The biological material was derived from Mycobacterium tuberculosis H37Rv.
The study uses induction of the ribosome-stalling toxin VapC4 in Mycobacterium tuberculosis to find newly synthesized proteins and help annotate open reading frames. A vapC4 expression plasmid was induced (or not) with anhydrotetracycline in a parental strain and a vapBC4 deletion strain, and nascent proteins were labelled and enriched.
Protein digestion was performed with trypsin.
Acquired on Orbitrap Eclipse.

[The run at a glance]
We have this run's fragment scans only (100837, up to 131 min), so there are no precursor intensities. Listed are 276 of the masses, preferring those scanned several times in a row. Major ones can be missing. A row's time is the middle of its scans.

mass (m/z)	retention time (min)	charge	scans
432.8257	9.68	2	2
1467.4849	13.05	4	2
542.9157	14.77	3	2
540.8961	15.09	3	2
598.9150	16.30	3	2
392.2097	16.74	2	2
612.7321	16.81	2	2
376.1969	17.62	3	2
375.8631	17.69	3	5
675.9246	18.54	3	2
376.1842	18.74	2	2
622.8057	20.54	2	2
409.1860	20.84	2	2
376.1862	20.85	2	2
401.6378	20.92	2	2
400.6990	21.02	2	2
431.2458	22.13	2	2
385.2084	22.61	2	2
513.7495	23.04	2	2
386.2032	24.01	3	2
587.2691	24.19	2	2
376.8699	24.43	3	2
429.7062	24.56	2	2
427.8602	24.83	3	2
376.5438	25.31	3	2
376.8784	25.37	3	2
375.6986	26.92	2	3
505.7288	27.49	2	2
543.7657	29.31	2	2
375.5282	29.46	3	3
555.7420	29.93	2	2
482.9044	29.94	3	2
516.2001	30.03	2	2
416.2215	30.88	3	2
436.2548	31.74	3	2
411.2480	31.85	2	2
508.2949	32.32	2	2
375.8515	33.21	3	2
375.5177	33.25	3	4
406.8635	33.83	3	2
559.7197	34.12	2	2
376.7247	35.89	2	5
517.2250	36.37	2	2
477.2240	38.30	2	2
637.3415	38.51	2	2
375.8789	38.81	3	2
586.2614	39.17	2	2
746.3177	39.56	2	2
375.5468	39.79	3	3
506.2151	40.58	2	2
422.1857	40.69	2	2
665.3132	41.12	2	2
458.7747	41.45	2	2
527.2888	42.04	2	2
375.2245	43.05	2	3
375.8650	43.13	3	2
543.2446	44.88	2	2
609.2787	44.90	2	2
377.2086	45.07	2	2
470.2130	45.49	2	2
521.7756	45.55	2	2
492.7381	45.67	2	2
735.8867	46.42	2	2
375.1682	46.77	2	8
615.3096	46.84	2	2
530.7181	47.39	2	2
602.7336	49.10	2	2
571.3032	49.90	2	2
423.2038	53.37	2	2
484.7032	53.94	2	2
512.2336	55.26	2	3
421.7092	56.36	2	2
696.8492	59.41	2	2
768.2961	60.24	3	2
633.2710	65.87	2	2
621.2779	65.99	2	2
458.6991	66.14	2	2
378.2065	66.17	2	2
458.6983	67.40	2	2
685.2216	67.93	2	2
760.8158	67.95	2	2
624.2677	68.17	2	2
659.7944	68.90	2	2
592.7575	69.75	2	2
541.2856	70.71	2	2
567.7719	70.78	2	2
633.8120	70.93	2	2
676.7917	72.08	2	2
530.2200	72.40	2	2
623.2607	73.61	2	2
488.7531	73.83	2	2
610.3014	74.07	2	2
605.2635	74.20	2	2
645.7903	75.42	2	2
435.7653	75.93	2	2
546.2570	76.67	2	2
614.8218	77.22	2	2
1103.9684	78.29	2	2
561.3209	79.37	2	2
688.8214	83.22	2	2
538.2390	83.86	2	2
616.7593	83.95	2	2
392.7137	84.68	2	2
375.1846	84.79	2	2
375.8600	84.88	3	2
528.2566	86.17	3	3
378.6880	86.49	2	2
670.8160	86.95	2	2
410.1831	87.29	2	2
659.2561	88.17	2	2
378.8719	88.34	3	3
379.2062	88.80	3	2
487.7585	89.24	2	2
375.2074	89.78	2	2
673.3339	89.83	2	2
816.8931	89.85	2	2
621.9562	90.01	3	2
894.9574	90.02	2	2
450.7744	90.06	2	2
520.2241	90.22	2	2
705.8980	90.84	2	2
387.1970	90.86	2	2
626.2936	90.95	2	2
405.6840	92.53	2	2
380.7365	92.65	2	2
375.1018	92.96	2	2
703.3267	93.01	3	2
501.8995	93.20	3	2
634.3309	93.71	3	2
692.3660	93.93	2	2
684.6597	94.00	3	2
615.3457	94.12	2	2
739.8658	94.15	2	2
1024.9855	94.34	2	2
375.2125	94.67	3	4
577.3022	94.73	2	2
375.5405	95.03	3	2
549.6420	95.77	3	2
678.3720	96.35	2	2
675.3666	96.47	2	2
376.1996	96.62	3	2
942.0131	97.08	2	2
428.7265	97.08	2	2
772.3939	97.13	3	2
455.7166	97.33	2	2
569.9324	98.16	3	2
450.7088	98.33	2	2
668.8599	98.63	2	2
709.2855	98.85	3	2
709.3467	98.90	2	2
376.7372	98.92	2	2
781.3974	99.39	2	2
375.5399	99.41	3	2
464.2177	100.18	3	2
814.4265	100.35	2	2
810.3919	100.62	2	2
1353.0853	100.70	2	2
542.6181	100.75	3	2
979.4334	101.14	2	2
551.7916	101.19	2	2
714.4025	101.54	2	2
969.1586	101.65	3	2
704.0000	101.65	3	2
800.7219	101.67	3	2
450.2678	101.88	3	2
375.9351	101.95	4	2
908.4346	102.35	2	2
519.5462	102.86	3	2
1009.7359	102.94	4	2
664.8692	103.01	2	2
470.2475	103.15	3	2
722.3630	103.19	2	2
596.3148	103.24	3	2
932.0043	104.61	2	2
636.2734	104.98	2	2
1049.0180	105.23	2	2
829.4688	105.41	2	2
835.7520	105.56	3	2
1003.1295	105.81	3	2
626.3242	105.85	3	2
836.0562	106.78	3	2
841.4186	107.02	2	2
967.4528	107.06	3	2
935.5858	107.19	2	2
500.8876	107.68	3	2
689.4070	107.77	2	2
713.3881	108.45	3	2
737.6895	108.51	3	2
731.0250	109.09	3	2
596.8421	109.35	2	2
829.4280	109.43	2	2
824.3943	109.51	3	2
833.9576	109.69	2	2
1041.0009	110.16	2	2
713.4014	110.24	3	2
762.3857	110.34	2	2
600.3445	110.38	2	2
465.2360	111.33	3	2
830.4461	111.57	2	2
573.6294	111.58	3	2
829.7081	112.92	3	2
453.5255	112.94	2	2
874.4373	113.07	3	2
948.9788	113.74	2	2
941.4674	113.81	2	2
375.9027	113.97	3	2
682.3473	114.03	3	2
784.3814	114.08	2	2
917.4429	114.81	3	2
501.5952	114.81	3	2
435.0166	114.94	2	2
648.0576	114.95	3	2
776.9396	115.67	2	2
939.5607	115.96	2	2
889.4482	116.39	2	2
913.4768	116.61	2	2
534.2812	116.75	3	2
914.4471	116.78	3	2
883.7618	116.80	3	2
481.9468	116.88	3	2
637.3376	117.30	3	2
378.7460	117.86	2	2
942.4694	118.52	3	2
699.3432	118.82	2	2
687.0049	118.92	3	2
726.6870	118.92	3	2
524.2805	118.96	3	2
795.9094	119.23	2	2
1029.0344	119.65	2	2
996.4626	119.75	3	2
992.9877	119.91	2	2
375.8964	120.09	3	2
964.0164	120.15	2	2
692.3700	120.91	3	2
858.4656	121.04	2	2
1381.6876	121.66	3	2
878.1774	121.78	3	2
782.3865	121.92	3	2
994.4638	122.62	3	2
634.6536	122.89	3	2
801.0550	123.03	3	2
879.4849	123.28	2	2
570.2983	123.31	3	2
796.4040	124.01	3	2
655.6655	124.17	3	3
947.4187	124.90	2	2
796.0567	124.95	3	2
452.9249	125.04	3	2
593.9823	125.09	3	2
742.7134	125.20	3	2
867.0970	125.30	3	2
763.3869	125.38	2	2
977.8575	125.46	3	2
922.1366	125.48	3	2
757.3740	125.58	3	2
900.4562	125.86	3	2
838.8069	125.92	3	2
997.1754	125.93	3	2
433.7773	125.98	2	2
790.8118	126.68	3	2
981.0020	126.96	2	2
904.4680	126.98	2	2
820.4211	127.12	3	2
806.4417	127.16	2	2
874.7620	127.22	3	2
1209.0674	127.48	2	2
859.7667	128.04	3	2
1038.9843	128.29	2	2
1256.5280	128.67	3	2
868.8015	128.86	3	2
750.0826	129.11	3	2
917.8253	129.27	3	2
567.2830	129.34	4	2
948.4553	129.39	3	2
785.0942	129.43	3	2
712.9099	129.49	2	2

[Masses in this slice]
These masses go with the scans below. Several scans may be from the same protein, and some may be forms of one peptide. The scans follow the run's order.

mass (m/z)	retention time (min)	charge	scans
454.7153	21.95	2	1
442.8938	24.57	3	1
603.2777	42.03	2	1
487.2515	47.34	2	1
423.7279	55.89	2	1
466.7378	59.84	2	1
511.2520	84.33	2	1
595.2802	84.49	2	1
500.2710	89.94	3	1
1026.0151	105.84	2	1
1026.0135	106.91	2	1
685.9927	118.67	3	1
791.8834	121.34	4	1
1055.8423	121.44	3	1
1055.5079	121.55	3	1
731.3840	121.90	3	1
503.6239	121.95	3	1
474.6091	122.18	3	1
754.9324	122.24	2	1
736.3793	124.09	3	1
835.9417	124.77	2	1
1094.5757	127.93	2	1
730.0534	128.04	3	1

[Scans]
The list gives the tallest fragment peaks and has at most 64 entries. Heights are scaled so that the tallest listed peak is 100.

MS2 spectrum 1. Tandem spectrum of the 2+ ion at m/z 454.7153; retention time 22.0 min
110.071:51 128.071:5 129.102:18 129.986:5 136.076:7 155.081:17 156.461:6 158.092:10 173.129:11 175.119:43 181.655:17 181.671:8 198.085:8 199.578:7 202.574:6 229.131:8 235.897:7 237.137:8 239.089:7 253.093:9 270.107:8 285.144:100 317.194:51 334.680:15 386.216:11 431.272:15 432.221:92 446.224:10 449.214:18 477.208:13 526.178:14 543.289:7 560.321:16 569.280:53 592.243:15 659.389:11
Peptide call: [Gln->pyro-Glu]-QEVHDAAR [0.99]
Peak assignments:
y1+: 175.119
y3+: 317.194
y4+: 432.221
y5+: 569.280
y5++: 285.144
y6++: 334.680
b4+: 477.208
b5+: 592.243
y1-NH3+: 158.092
y2-NH3+: 229.131
a4+: 449.214
VH internal: 237.137
HD internal: 253.093
imm H: 110.071

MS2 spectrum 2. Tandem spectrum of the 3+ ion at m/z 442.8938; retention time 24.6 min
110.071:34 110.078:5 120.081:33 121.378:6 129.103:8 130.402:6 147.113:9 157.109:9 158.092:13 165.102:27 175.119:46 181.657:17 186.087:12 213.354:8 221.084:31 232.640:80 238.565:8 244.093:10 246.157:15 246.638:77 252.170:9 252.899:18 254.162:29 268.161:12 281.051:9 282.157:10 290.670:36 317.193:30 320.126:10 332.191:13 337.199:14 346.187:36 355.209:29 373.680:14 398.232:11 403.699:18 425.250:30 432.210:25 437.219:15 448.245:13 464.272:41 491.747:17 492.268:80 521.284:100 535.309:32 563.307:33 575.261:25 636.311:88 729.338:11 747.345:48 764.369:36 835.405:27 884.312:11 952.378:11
Peptide call: RPTHAQDGFAAR [0.99]
Peak assignments:
y1+: 175.119
y2+: 246.157
y3+: 317.193
y5+: 521.284
y6+: 636.311
y7+: 764.369
y8+: 835.405
b2+: 254.162
b3+: 355.209
b4+: 492.268
b4++: 246.638
b5+: 563.307
b5++: 282.157
b6++: 346.187
b7++: 403.699
b8++: 432.210
y1-H2O+: 157.109
y1-NH3+: 158.092
y7-NH3+: 747.345
y7-H2O++: 373.680
b3-H2O+: 337.199
a4+: 464.272
a5+: 535.309
prec-NH3+++: 437.219
QD internal: 244.093
DGF internal: 320.126
imm H: 110.071
imm F: 120.081

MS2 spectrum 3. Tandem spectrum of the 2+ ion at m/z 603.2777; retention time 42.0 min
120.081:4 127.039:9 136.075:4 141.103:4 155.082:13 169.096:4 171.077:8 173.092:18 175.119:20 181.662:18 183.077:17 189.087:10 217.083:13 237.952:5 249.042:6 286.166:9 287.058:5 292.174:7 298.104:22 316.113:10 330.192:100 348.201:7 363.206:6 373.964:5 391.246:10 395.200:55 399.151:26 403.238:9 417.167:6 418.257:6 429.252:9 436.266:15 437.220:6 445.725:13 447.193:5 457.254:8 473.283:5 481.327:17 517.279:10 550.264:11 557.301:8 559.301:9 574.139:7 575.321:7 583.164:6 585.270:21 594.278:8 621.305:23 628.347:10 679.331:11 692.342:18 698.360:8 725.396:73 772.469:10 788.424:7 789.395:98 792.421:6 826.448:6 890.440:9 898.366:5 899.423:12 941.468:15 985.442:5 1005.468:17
Peptide call: EADTPAAM[Oxidation]LDR [0.99]
Peak assignments:
y1+: 175.119
y4+: 550.264
y5+: 621.305
y6+: 692.342
y7+: 789.395
y7++: 395.200
y8+: 890.440
y8++: 445.725
y9+: 1005.468
b3+: 316.113
b4+: 417.167
y5-CH4SO+: 557.301
y6-CH4SO+: 628.347
y7-CH4SO+: 725.396
y8-CH4SO+: 826.448
y9-CH4SO+: 941.468
b2-H2O+: 183.077
b3-H2O+: 298.104
b4-H2O+: 399.151
a2+: 173.092
prec-H2O++: 594.278
AM[Oxidation]LD internal: 447.193

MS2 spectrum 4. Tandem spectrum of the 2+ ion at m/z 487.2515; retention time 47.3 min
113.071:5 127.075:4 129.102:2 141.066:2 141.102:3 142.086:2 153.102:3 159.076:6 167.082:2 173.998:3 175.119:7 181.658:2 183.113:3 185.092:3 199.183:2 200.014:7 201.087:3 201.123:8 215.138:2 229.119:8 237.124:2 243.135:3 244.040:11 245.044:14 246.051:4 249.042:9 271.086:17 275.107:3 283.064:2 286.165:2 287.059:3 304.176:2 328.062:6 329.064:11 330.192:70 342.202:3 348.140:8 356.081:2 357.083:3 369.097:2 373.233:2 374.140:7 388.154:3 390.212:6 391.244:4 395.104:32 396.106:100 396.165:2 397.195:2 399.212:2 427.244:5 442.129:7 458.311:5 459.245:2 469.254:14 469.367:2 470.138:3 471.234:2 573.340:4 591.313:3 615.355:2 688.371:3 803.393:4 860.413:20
Peptide call: IGDDDALVR [0.90]
Peak assignments:
y1+: 175.119
y4+: 458.311
y5+: 573.340
y6+: 688.371
y7+: 803.393
y8+: 860.413
b2-H2O+: 153.102

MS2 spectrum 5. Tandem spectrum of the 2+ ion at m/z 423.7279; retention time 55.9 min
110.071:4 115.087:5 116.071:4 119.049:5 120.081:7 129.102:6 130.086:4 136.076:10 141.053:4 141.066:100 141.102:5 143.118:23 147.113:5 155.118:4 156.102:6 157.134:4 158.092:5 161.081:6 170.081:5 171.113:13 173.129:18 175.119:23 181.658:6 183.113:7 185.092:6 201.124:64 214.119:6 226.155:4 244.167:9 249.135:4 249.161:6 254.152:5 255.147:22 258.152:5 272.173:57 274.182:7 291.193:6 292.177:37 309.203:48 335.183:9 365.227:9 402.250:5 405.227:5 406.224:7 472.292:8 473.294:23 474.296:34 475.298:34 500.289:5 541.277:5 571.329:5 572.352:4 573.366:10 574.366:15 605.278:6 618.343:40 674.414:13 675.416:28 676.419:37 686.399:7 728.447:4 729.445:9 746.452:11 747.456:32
Peptide call: DIGGVMVR [0.95]
Peak assignments:
y1+: 175.119
y2+: 274.182
y3+: 405.227
y6+: 618.343
y1-NH3+: 158.092
a2+: 201.124

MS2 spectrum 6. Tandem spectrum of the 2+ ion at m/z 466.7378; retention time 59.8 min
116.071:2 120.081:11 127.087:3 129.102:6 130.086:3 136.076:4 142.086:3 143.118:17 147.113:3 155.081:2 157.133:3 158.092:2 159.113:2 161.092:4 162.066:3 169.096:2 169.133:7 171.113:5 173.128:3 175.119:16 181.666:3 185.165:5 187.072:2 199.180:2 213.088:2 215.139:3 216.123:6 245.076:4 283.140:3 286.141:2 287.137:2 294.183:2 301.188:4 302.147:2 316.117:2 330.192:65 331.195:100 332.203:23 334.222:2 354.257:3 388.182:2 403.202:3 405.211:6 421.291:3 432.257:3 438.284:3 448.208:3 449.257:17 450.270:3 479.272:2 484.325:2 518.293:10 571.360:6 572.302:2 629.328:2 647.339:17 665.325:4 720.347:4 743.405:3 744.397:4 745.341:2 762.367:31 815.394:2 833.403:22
Peptide call: VADELTER [0.99]
Peak assignments:
y1+: 175.119
y3+: 405.211
y4+: 518.293
y5+: 647.339
y6+: 762.367
y7+: 833.403
b2+: 171.113
b3+: 286.141
y1-NH3+: 158.092
y2-NH3+: 287.137
y3-NH3+: 388.182
y5-H2O+: 629.328
y6-NH3+: 745.341
y7-H2O+: 815.394
a2+: 143.118
ADE internal: 316.117

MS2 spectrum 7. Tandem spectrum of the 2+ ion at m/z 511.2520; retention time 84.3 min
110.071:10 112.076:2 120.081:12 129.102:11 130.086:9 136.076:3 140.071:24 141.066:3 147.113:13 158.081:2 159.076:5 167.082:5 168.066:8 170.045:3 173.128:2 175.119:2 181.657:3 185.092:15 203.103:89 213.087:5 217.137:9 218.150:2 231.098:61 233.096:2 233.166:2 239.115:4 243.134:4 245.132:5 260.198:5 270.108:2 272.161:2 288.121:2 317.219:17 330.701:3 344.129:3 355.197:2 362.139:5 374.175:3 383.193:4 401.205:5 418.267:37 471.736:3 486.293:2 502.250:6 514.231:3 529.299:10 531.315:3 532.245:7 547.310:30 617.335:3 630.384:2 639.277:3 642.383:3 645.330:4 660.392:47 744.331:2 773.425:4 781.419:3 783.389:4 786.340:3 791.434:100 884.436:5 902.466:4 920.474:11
Peptide call: HTTESTFAK [0.90]
Peak assignments:
y1+: 147.113
y2+: 218.150
y7+: 783.389
y8+: 884.436
b2+: 239.115
y1-H2O+: 129.102
y1-NH3+: 130.086
y7-H2O++: 383.193
b6-H2O+: 639.277
b7-H2O+: 786.340
prec-H2O++: 502.250
imm H: 110.071
imm F: 120.081
Looks chimeric with: TEMLETGLK, charge 2, m/z 511.27; its peaks: b2+ 231.098, y2+ 260.198, y3+ 317.219, b3+ 362.139, y4+ 418.267, y5+ 547.310, y6+ 660.392, y7+ 791.434, y8+ 920.474

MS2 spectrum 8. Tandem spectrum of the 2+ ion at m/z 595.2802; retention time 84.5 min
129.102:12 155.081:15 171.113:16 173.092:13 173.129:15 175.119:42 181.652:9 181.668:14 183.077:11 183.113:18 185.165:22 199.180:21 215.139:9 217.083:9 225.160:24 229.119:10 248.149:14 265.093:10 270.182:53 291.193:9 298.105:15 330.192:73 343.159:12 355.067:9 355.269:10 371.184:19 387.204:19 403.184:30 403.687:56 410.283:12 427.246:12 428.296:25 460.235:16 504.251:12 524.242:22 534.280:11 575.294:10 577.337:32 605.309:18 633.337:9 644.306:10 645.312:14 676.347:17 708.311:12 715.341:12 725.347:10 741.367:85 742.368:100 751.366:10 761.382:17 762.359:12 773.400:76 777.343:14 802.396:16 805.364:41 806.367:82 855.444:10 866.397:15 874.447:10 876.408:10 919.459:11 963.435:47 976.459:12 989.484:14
Compared with scan 3, this peptide measures about 15.99 Da lighter. Recurring here: that scan's y1+. Shifted by that mass, divided by the ion's charge: scan 3's y5+ to 605.309, y6+ to 676.347, y7+ to 773.400, y7++ to 387.204, y8+ to 874.447.
Peptide call: EADTPAAMLDR [0.99]
Peak assignments:
y1+: 175.119
y5+: 605.309
y6+: 676.347
y7+: 773.400
y7++: 387.204
y8+: 874.447
y9+: 989.484
b2-H2O+: 183.077
b3-H2O+: 298.105
a2+: 173.092
Looks chimeric with: LGVLPGM[Oxidation]GGSQR, charge 2, m/z 594.31; its peaks: b2+ 171.113, b3+ 270.182, y5+ 504.251, y7+ 708.311, y8+ 805.364

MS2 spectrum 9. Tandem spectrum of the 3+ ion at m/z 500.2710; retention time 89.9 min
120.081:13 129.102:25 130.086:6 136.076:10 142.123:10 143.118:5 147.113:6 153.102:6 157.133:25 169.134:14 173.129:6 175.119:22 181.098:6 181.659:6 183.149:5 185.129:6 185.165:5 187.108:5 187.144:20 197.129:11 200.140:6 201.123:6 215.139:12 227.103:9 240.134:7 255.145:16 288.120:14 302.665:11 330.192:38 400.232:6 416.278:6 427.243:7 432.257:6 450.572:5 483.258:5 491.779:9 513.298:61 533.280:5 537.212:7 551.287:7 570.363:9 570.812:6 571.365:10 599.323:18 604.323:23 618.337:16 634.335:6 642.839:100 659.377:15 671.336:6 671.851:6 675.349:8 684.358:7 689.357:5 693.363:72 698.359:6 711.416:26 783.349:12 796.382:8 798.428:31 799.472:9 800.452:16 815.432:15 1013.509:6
Peptide call: ITSGDGTRPLTGAPR [0.99]
Peak assignments:
y1+: 175.119
y4+: 400.232
y7+: 711.416
y10++: 513.298
y11++: 570.812
y12++: 599.323
y13++: 642.839
y14++: 693.363
b2+: 215.139
y2-NH3+: 255.145
y14-H2O++: 684.358
b2-H2O+: 197.129
a2+: 187.144

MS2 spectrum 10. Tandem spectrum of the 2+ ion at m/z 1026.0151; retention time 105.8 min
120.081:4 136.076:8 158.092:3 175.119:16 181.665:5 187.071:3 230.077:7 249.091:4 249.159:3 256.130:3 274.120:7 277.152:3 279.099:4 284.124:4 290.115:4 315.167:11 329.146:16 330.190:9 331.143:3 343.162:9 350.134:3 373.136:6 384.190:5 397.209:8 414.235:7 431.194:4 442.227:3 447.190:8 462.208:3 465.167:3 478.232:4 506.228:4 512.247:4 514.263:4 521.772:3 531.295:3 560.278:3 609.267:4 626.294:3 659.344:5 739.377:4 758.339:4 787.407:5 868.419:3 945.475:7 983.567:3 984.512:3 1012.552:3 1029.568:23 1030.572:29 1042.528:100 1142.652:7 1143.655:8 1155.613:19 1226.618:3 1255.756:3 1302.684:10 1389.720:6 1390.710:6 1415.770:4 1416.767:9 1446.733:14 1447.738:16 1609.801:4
Peptide call: VGGDLYGSFLPGTQQNLER [0.99]
Peak assignments:
y1+: 175.119
y4+: 531.295
y5+: 659.344
y6+: 787.407
y8+: 945.475
y9+: 1042.528
y9++: 521.772
y10+: 1155.613
y11+: 1302.684
y12+: 1389.720
y13+: 1446.733
y14+: 1609.801
b4+: 329.146
b5+: 442.227
y1-NH3+: 158.092
y4-NH3+: 514.263
a5+: 414.235
GGD internal: 230.077
PGT internal: 256.130
GGDL internal: 343.162
PGTQ internal: 384.190
PGTQQ internal: 512.247
PGTQQN internal: 626.294
imm F: 120.081
imm Y: 136.076
y13+ M+1: 1447.738

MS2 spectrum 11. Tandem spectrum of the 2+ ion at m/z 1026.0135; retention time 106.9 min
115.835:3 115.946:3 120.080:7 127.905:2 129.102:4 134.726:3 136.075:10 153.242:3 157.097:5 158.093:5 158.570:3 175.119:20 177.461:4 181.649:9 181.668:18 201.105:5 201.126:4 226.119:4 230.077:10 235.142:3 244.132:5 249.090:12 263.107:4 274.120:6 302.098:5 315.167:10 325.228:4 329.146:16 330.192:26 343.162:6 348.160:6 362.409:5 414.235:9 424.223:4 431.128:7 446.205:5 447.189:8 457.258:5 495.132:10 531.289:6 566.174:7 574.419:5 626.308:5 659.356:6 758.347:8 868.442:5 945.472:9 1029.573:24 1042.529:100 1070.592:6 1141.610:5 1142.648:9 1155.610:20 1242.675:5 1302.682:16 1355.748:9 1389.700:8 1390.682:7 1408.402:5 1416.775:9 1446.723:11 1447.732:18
Same precursor as scan 10. The peaks in common include that scan's b4+, y1+, y4+, y8+, y9+, y10+, y11+ and y13+.
Peptide call: VGGDLYGSFLPGTQQNLER [0.99]
Peak assignments:
y1+: 175.119
y4+: 531.289
y8+: 945.472
y9+: 1042.529
y10+: 1155.610
y11+: 1302.682
y13+: 1446.723
b2+: 157.097
b4+: 329.146
y1-NH3+: 158.093
b5-H2O+: 424.223
a2+: 129.102
GGD internal: 230.077
GGDL internal: 343.162
imm F: 120.080
imm Y: 136.075
y13+ M+1: 1447.732

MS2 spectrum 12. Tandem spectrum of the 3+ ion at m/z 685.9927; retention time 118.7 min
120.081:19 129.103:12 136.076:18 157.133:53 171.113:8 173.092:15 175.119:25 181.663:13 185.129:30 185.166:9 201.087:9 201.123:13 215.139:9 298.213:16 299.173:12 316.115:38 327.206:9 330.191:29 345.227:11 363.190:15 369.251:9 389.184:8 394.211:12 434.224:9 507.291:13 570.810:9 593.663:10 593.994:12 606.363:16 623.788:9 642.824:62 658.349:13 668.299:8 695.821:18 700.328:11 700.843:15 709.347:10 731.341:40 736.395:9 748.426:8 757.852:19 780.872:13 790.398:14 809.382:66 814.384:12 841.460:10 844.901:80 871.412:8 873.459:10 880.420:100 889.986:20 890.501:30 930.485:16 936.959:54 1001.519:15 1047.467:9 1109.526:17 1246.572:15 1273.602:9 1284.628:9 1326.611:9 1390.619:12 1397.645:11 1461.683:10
Peptide call: AEDLLDDPDAAGHYLDAVR [0.99]
Peak assignments:
y1+: 175.119
y3+: 345.227
y6+: 736.395
y7+: 873.459
y8+: 930.485
y9+: 1001.519
y12+: 1284.628
y12++: 642.824
y13++: 700.328
y14++: 757.852
y15++: 814.384
b2+: 201.087
b3+: 316.115
a2+: 173.092
imm Y: 136.076

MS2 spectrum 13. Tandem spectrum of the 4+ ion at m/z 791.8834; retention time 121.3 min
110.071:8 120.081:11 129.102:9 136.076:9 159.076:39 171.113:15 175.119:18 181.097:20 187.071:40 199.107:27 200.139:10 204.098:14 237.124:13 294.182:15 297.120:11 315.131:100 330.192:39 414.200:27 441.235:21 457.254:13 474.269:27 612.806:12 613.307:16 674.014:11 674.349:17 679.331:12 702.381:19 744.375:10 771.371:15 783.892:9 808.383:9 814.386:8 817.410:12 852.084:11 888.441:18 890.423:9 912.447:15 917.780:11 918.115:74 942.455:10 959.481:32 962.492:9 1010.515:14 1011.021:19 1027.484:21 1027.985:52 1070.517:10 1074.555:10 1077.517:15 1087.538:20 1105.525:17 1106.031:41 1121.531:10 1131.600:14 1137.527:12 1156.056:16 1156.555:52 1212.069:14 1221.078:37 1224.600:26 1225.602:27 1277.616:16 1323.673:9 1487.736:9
Peptide call: DAQVPTIETGVGNC[Carbamidomethyl]HVYVHQAADLDVAER [0.99]
Peak assignments:
y1+: 175.119
y4+: 474.269
y6+: 702.381
y7+: 817.410
y8+: 888.441
y9+: 959.481
y10+: 1087.538
y11+: 1224.600
y11++: 612.806
y12+: 1323.673
y18++: 1027.484
y20++: 1105.525
y21++: 1156.056
y25+++: 917.780
b2+: 187.071
b3+: 315.131
b4+: 414.200
y9-NH3+: 942.455
y10-NH3+: 1070.517
y22-NH3++: 1212.069
b3-H2O+: 297.120
a2+: 159.076
VA internal: 171.113
PT-H2O internal: 181.097
PT internal: 199.107
PTIE internal: 441.235
imm H: 110.071
imm Y: 136.076
y11++ M+1: 613.307
y18++ M+1: 1027.985
y20++ M+1: 1106.031
y11+ M+1: 1225.602

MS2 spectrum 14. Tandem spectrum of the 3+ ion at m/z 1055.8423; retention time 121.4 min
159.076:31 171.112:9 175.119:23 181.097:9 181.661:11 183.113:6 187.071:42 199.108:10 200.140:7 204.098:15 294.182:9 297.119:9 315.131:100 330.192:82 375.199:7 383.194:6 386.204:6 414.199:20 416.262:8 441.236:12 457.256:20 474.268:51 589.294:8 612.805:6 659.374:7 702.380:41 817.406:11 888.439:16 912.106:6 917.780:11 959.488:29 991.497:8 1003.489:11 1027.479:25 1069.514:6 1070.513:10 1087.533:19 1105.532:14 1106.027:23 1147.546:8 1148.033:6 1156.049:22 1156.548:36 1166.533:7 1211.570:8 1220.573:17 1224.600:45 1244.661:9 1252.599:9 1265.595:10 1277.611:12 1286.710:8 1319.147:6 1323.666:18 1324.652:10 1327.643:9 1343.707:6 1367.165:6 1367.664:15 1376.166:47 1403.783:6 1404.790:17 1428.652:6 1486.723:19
Peptide call: DAQVPTIETGVGNC[Carbamidomethyl]HVYVHQAADLDVAER with an M+1 precursor [0.99]
Peak assignments:
y1+: 175.119
y3+: 375.199
y4+: 474.268
y5+: 589.294
y6+: 702.380
y7+: 817.406
y8+: 888.439
y9+: 959.488
y10+: 1087.533
y11+: 1224.600
y11++: 612.805
y12+: 1323.666
y13+: 1486.723
y18++: 1027.479
y20++: 1105.532
y21++: 1156.049
y22++: 1220.573
y24++: 1327.643
y25++: 1376.166
b2+: 187.071
b3+: 315.131
b4+: 414.199
y10-NH3+: 1070.513
y21-NH3++: 1147.546
y22-H2O++: 1211.570
y25-H2O++: 1367.165
y25-NH3++: 1367.664
b3-H2O+: 297.119
b13-NH3+: 1265.595
a2+: 159.076
a4+: 386.204
VA internal: 171.112
PT-H2O internal: 181.097
PT internal: 199.108
PTIE internal: 441.236
y20++ M+1: 1106.027
y21++ M+1: 1156.548

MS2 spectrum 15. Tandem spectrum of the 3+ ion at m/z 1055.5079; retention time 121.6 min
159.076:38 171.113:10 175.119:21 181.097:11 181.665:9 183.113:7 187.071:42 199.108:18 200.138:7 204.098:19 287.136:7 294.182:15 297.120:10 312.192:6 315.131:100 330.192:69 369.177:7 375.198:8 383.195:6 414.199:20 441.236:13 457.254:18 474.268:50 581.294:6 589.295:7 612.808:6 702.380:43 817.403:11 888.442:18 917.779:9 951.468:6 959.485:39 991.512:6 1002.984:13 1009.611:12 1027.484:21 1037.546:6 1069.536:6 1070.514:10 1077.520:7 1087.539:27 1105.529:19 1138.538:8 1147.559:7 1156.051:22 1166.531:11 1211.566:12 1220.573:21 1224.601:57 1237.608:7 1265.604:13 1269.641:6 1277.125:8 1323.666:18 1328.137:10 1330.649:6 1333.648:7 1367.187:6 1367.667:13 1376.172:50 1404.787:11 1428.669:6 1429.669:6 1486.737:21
The same neutral mass as scan 13, in a different charge state and at about the same time. Recurring here: that scan's y9+, y10+, y11+, y11++, y12+, y18++, y20++ and y21++.
Peptide call: DAQVPTIETGVGNC[Carbamidomethyl]HVYVHQAADLDVAER [0.99]
Peak assignments:
y1+: 175.119
y3+: 375.198
y4+: 474.268
y5+: 589.295
y6+: 702.380
y7+: 817.403
y8+: 888.442
y9+: 959.485
y10+: 1087.539
y11+: 1224.601
y11++: 612.808
y12+: 1323.666
y13+: 1486.737
y18++: 1027.484
y20++: 1105.529
y21++: 1156.051
y22++: 1220.573
y23++: 1277.125
y25++: 1376.172
b2+: 187.071
b3+: 315.131
b4+: 414.199
y10-H2O+: 1069.536
y10-NH3+: 1070.514
y22-H2O++: 1211.566
y25-NH3++: 1367.667
b3-H2O+: 297.120
b13-NH3+: 1265.604
a2+: 159.076
a3+: 287.136
VA internal: 171.113
PT-H2O internal: 181.097
PT internal: 199.108
PTI-H2O internal: 294.182
PTI internal: 312.192
PTIE internal: 441.236

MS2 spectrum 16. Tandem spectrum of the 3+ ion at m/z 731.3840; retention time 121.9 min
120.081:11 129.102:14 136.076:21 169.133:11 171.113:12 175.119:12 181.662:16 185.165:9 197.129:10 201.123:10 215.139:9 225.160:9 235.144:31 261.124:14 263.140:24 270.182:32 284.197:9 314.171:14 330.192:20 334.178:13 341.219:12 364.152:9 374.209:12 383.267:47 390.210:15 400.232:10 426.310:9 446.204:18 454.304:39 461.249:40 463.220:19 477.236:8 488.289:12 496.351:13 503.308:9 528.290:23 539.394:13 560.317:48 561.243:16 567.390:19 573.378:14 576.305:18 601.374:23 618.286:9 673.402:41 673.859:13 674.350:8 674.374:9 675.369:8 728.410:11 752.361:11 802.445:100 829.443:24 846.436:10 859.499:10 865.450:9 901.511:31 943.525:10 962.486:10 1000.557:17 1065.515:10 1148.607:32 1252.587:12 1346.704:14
Peptide call: VYAEIVGNPTGW[Trp->Kynurenin]VEIVASQR [0.90]
Peak assignments:
y1+: 175.119
y3+: 390.210
y4+: 461.249
y5+: 560.317
y6+: 673.402
y7+: 802.445
y8+: 901.511
y10+: 1148.607
y12+: 1346.704
y12++: 673.859
b2+: 263.140
b3+: 334.178
b4+: 463.220
b5+: 576.305
b6+: 675.369
b8+: 846.436
a2+: 235.144
VA internal: 171.113
IVG internal: 270.182
IVA internal: 284.197
AEI internal: 314.171
YAE internal: 364.152
PTGW[Trp->Kynurenin] internal: 446.204
YAEI internal: 477.236
imm Y: 136.076

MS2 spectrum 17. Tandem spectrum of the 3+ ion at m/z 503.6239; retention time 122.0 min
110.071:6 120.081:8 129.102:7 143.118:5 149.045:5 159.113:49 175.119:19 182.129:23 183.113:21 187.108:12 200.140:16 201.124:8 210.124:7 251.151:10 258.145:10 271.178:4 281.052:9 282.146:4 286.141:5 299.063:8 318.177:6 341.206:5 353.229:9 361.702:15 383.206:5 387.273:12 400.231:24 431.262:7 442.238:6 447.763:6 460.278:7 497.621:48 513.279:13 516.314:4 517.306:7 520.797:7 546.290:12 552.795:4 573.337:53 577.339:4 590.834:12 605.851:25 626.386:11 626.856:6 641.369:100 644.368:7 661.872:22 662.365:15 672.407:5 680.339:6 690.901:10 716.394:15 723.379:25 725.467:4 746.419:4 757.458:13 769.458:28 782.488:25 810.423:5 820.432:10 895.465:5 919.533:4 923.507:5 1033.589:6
Peptide call: QVAGLRDPVGEVLR [0.99]
Peak assignments:
y1+: 175.119
y3+: 387.273
y4+: 516.314
y5+: 573.337
y6+: 672.407
y7+: 769.458
y9++: 520.797
y10++: 577.339
y11++: 605.851
y12++: 641.369
y13++: 690.901
b2-H2O+: 210.124
b3-NH3+: 282.146
b7-NH3+: 723.379
b7-H2O++: 361.702
b8-NH3+: 820.432
b11-H2O++: 552.795
a2+: 200.140
a3+: 271.178
prec-H2O+++: 497.621
VGE internal: 286.141
Looks chimeric with: SVAAFGGHGVLIPQR, charge 3, m/z 503.62; its peaks: b2+ 187.108, b3+ 258.145, y3+ 400.231, y6+ 725.467, y7+ 782.488, y10+ 1033.589

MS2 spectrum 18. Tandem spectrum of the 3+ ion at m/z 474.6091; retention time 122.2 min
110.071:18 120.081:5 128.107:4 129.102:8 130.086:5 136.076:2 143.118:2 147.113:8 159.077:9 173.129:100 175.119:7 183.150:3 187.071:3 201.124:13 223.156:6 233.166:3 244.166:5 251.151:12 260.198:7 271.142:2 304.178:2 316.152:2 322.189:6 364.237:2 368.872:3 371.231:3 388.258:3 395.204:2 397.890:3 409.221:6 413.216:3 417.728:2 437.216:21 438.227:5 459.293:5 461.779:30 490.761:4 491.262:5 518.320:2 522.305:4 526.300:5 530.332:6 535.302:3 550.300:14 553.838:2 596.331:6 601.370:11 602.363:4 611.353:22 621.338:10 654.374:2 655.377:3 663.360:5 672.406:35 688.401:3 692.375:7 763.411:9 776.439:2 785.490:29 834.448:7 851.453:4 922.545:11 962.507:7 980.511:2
Peptide call: SLDAIHLAAAAQIK [0.99]
Peak assignments:
y1+: 147.113
y2+: 260.198
y3+: 388.258
y4+: 459.293
y5+: 530.332
y6+: 601.370
y7+: 672.406
y8+: 785.490
y9+: 922.545
y9++: 461.779
y10++: 518.320
y11++: 553.838
y12++: 611.353
b2+: 201.124
b3+: 316.152
y1-H2O+: 129.102
y1-NH3+: 130.086
y3-NH3+: 371.231
y7-NH3+: 655.377
a2+: 173.129
DA-CO internal: 159.077
DA internal: 187.071
IH-CO internal: 223.156
IH internal: 251.151
AAQ internal: 271.142
AIH internal: 322.189
IHL internal: 364.237
DAIH internal: 437.216
imm H: 110.071

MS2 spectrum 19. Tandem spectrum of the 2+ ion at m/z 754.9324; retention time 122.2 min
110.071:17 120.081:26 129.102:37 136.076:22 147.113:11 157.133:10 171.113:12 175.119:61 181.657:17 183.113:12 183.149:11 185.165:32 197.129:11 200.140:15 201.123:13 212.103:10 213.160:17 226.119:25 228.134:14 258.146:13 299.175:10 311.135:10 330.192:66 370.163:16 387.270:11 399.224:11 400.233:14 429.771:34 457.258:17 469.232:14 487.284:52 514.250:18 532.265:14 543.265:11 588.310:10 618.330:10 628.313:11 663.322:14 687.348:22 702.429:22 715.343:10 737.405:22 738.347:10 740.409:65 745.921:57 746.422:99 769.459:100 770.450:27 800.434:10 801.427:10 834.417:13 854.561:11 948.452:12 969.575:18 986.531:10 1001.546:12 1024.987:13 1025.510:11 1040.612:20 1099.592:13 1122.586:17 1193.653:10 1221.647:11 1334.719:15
Same neutral mass as scan 17, at another charge and at about the same time. Recurring here: that scan's y1+, y3+ and y7+.
Peptide call: QVAGLRDPVGEVLR [0.90]
Peak assignments:
y1+: 175.119
y3+: 387.270
y7+: 769.459
b2+: 228.134
b3+: 299.175
b7+: 740.409
b11+: 1122.586
b12+: 1221.647
b13+: 1334.719
y11-NH3+: 1193.653
a2+: 200.140
prec-H2O++: 745.921
prec-NH3++: 746.422
GEVL internal: 399.224

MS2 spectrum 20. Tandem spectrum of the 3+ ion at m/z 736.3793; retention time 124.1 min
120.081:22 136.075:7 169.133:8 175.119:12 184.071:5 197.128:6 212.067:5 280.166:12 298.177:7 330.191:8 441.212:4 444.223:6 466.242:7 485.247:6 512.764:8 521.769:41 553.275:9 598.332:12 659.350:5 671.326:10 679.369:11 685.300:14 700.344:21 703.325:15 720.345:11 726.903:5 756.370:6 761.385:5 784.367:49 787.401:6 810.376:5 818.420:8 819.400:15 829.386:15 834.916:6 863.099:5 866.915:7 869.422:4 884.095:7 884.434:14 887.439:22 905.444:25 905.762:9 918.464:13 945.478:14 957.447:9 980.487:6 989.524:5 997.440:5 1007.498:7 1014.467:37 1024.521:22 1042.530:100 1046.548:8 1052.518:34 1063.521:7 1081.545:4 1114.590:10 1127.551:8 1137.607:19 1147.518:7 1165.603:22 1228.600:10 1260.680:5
Against scan 10, the neutral mass is about 156.10 Da heavier. The peaks in common include scan 10's y1+, y5+, y6+, y8+, y9+ and y9++. Moved by the same mass: scan 10's b4+ to 485.247 (b5+ here), b5+ to 598.332 (b6+ here).
Peptide call: RVGGDLYGSFLPGTQQNLER [0.99]
Peak assignments:
y1+: 175.119
y5+: 659.350
y6+: 787.401
y8+: 945.478
y9+: 1042.530
y9++: 521.769
b5+: 485.247
b6+: 598.332
b8+: 818.420
b9+: 905.444
b10+: 1052.518
b11+: 1165.603
y9-H2O+: 1024.521
y9-H2O++: 512.764
y10-H2O+: 1137.607
b2-NH3++: 120.081
b9-H2O+: 887.439
b9-H2O++: 444.223
imm Y: 136.075
Looks chimeric with: THLM[Oxidation]DAVPVTLGQEFSGYAR, charge 3, m/z 736.70; its peaks: y4+ 466.242, y5+ 553.275, b6+ 685.300, y6+ 700.344, b7+ 784.367, y7+ 829.386, y8+ 957.447, b9+ 980.487, y9+ 1014.467, y10+ 1127.551, y11+ 1228.600

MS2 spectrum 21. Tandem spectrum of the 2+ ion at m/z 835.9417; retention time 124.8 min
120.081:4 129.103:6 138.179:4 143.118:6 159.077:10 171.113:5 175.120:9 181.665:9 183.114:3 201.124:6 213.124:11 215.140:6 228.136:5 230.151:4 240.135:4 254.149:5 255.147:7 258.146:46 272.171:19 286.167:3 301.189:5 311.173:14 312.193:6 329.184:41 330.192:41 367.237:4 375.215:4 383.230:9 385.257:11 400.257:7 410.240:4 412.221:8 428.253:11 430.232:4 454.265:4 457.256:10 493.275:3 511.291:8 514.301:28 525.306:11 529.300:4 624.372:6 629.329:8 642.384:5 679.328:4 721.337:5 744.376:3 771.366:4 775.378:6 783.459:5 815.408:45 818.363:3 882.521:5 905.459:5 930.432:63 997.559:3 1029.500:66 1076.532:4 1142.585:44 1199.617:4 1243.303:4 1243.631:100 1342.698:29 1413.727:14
Peptide call: TGVAVTLVDWDELPR [0.99]
Peak assignments:
y1+: 175.120
y2+: 272.171
y3+: 385.257
y4+: 514.301
y5+: 629.329
y6+: 815.408
y7+: 930.432
y8+: 1029.500
y9+: 1142.585
y10+: 1243.631
y11+: 1342.698
y12+: 1413.727
b2+: 159.077
b3+: 258.146
b4+: 329.184
b5+: 428.253
b6+: 529.300
b7+: 642.384
y2-NH3+: 255.147
b3-H2O+: 240.135
b4-H2O+: 311.173
b5-H2O+: 410.240
b6-H2O+: 511.291
b7-H2O+: 624.372
a3+: 230.151
a4+: 301.189
a5+: 400.257
VA-CO internal: 143.118
VA internal: 171.113
VT-H2O internal: 183.114
VT internal: 201.124
TL internal: 215.140
GVA internal: 228.136

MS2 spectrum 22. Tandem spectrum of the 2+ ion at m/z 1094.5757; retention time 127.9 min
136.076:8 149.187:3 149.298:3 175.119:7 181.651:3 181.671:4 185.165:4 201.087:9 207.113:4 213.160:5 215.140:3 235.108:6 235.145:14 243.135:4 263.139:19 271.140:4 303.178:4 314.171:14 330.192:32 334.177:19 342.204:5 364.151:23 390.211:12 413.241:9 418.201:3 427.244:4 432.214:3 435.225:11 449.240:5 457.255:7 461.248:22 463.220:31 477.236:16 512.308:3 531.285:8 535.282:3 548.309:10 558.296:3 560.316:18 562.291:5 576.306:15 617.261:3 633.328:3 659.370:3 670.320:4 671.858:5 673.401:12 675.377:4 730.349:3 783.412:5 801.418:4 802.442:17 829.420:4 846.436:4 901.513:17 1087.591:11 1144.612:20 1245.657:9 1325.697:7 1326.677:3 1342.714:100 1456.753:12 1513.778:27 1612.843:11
Against scan 16, the neutral mass is about 3.99 Da lighter. Recurring here: that scan's b8+, y1+, y3+, y4+, y5+, y6+, y7+ and y8+. Shifted by that mass, divided by the ion's charge: scan 16's y10+ to 1144.612, y12+ to 1342.714, y12++ to 671.858.
Peptide call: VYAEIVGNPTGWVEIVASQR [0.99]
Peak assignments:
y1+: 175.119
y2+: 303.178
y3+: 390.211
y4+: 461.248
y5+: 560.316
y6+: 673.401
y7+: 802.442
y8+: 901.513
y9+: 1087.591
y10+: 1144.612
y11+: 1245.657
y12+: 1342.714
y12++: 671.858
y13+: 1456.753
y14+: 1513.778
y15+: 1612.843
b2+: 263.139
b3+: 334.177
b4+: 463.220
b5+: 576.306
b6+: 675.377
b8+: 846.436
y12-NH3+: 1325.697
b5-H2O+: 558.296
a2+: 235.145
a4+: 435.225
a5+: 548.309
IV-CO internal: 185.165
AE internal: 201.087
YA-CO internal: 207.113
IV internal: 213.160
EI-CO internal: 215.140
YA internal: 235.108
EI internal: 243.135
VGN internal: 271.140
AEI internal: 314.171
EIV internal: 342.204
YAE internal: 364.151
AEIV internal: 413.241
YAEI internal: 477.236
PTGWVE internal: 670.320
imm Y: 136.076

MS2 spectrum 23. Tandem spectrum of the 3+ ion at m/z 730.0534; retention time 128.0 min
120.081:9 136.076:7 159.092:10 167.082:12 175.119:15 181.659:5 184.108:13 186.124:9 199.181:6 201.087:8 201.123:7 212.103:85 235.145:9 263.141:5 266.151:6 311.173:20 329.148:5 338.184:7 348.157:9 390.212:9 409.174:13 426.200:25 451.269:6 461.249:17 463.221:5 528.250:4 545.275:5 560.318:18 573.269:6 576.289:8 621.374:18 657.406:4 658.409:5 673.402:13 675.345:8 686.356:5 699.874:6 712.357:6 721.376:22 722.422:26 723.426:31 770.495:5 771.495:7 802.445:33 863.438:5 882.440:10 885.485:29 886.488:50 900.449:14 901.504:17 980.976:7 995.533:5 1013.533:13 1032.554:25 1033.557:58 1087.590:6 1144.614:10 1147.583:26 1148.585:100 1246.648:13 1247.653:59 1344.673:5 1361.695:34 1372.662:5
Same neutral mass as scan 22, in a different charge state and at about the same time. Shared peaks include that scan's y1+, y3+, y4+, y5+, y6+, y7+, y9+ and y10+.
Peptide call: VYAEIVGNPTGWVEIVASQR [0.99]
Peak assignments:
y1+: 175.119
y3+: 390.212
y4+: 461.249
y5+: 560.318
y6+: 673.402
y7+: 802.445
y9+: 1087.590
y10+: 1144.614
b2+: 263.141
b4+: 463.221
a2+: 235.145
imm Y: 136.076
imm W: 159.092

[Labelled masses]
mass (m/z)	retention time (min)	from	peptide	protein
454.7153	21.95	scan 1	[Gln->pyro-Glu]-QEVHDAAR	proA
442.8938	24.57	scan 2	RPTHAQDGFAAR	rhlE
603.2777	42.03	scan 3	EADTPAAM[Oxidation]LDR	proA
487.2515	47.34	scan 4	IGDDDALVR	adh
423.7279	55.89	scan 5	DIGGVMVR	espG1
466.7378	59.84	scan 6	VADELTER	rhlE
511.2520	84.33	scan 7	HTTESTFAK	rhlE
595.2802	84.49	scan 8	EADTPAAMLDR	proA
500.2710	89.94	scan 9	ITSGDGTRPLTGAPR	rhlE
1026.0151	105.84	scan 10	VGGDLYGSFLPGTQQNLER	espG1
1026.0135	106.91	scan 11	VGGDLYGSFLPGTQQNLER	espG1
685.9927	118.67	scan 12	AEDLLDDPDAAGHYLDAVR	Uncharacterized protein (P72005)
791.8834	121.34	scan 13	DAQVPTIETGVGNC[Carbamidomethyl]HVYVHQAADLDVAER	proA
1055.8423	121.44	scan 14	DAQVPTIETGVGNC[Carbamidomethyl]HVYVHQAADLDVAER with an M+1 precursor	proA
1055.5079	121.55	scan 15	DAQVPTIETGVGNC[Carbamidomethyl]HVYVHQAADLDVAER	proA
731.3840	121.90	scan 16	VYAEIVGNPTGW[Trp->Kynurenin]VEIVASQR	espG1
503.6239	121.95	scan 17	QVAGLRDPVGEVLR	proA
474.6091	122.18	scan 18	SLDAIHLAAAAQIK	vapC47
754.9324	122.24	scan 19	QVAGLRDPVGEVLR	proA
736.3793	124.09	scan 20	RVGGDLYGSFLPGTQQNLER	espG1
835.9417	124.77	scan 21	TGVAVTLVDWDELPR	rhlE
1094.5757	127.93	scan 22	VYAEIVGNPTGWVEIVASQR	espG1
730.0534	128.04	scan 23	VYAEIVGNPTGWVEIVASQR	espG1

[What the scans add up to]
- Scans 1, 3, 8, 13, 14, 15, 17 and 19: 4 peptides of Gamma-glutamyl phosphate reductase (proA, P9WHV1). These scans cover residues 13-20, 68-78, 95-108 and 225-253 of its 415 residues.
- Scans 2, 6, 7, 9 and 21: 5 peptides of RNA helicase (rhlE, O05855). These scans cover residues 6-14, 72-86, 286-293, 367-381 and 514-525 of its 527 residues.
- Scans 5, 10, 11, 16, 20, 22 and 23: 4 peptides of ESX-1 secretion-associated protein EspG1 (espG1, P96210). These scans cover residues 103-110, 188-207 and 236-255 of its 283 residues.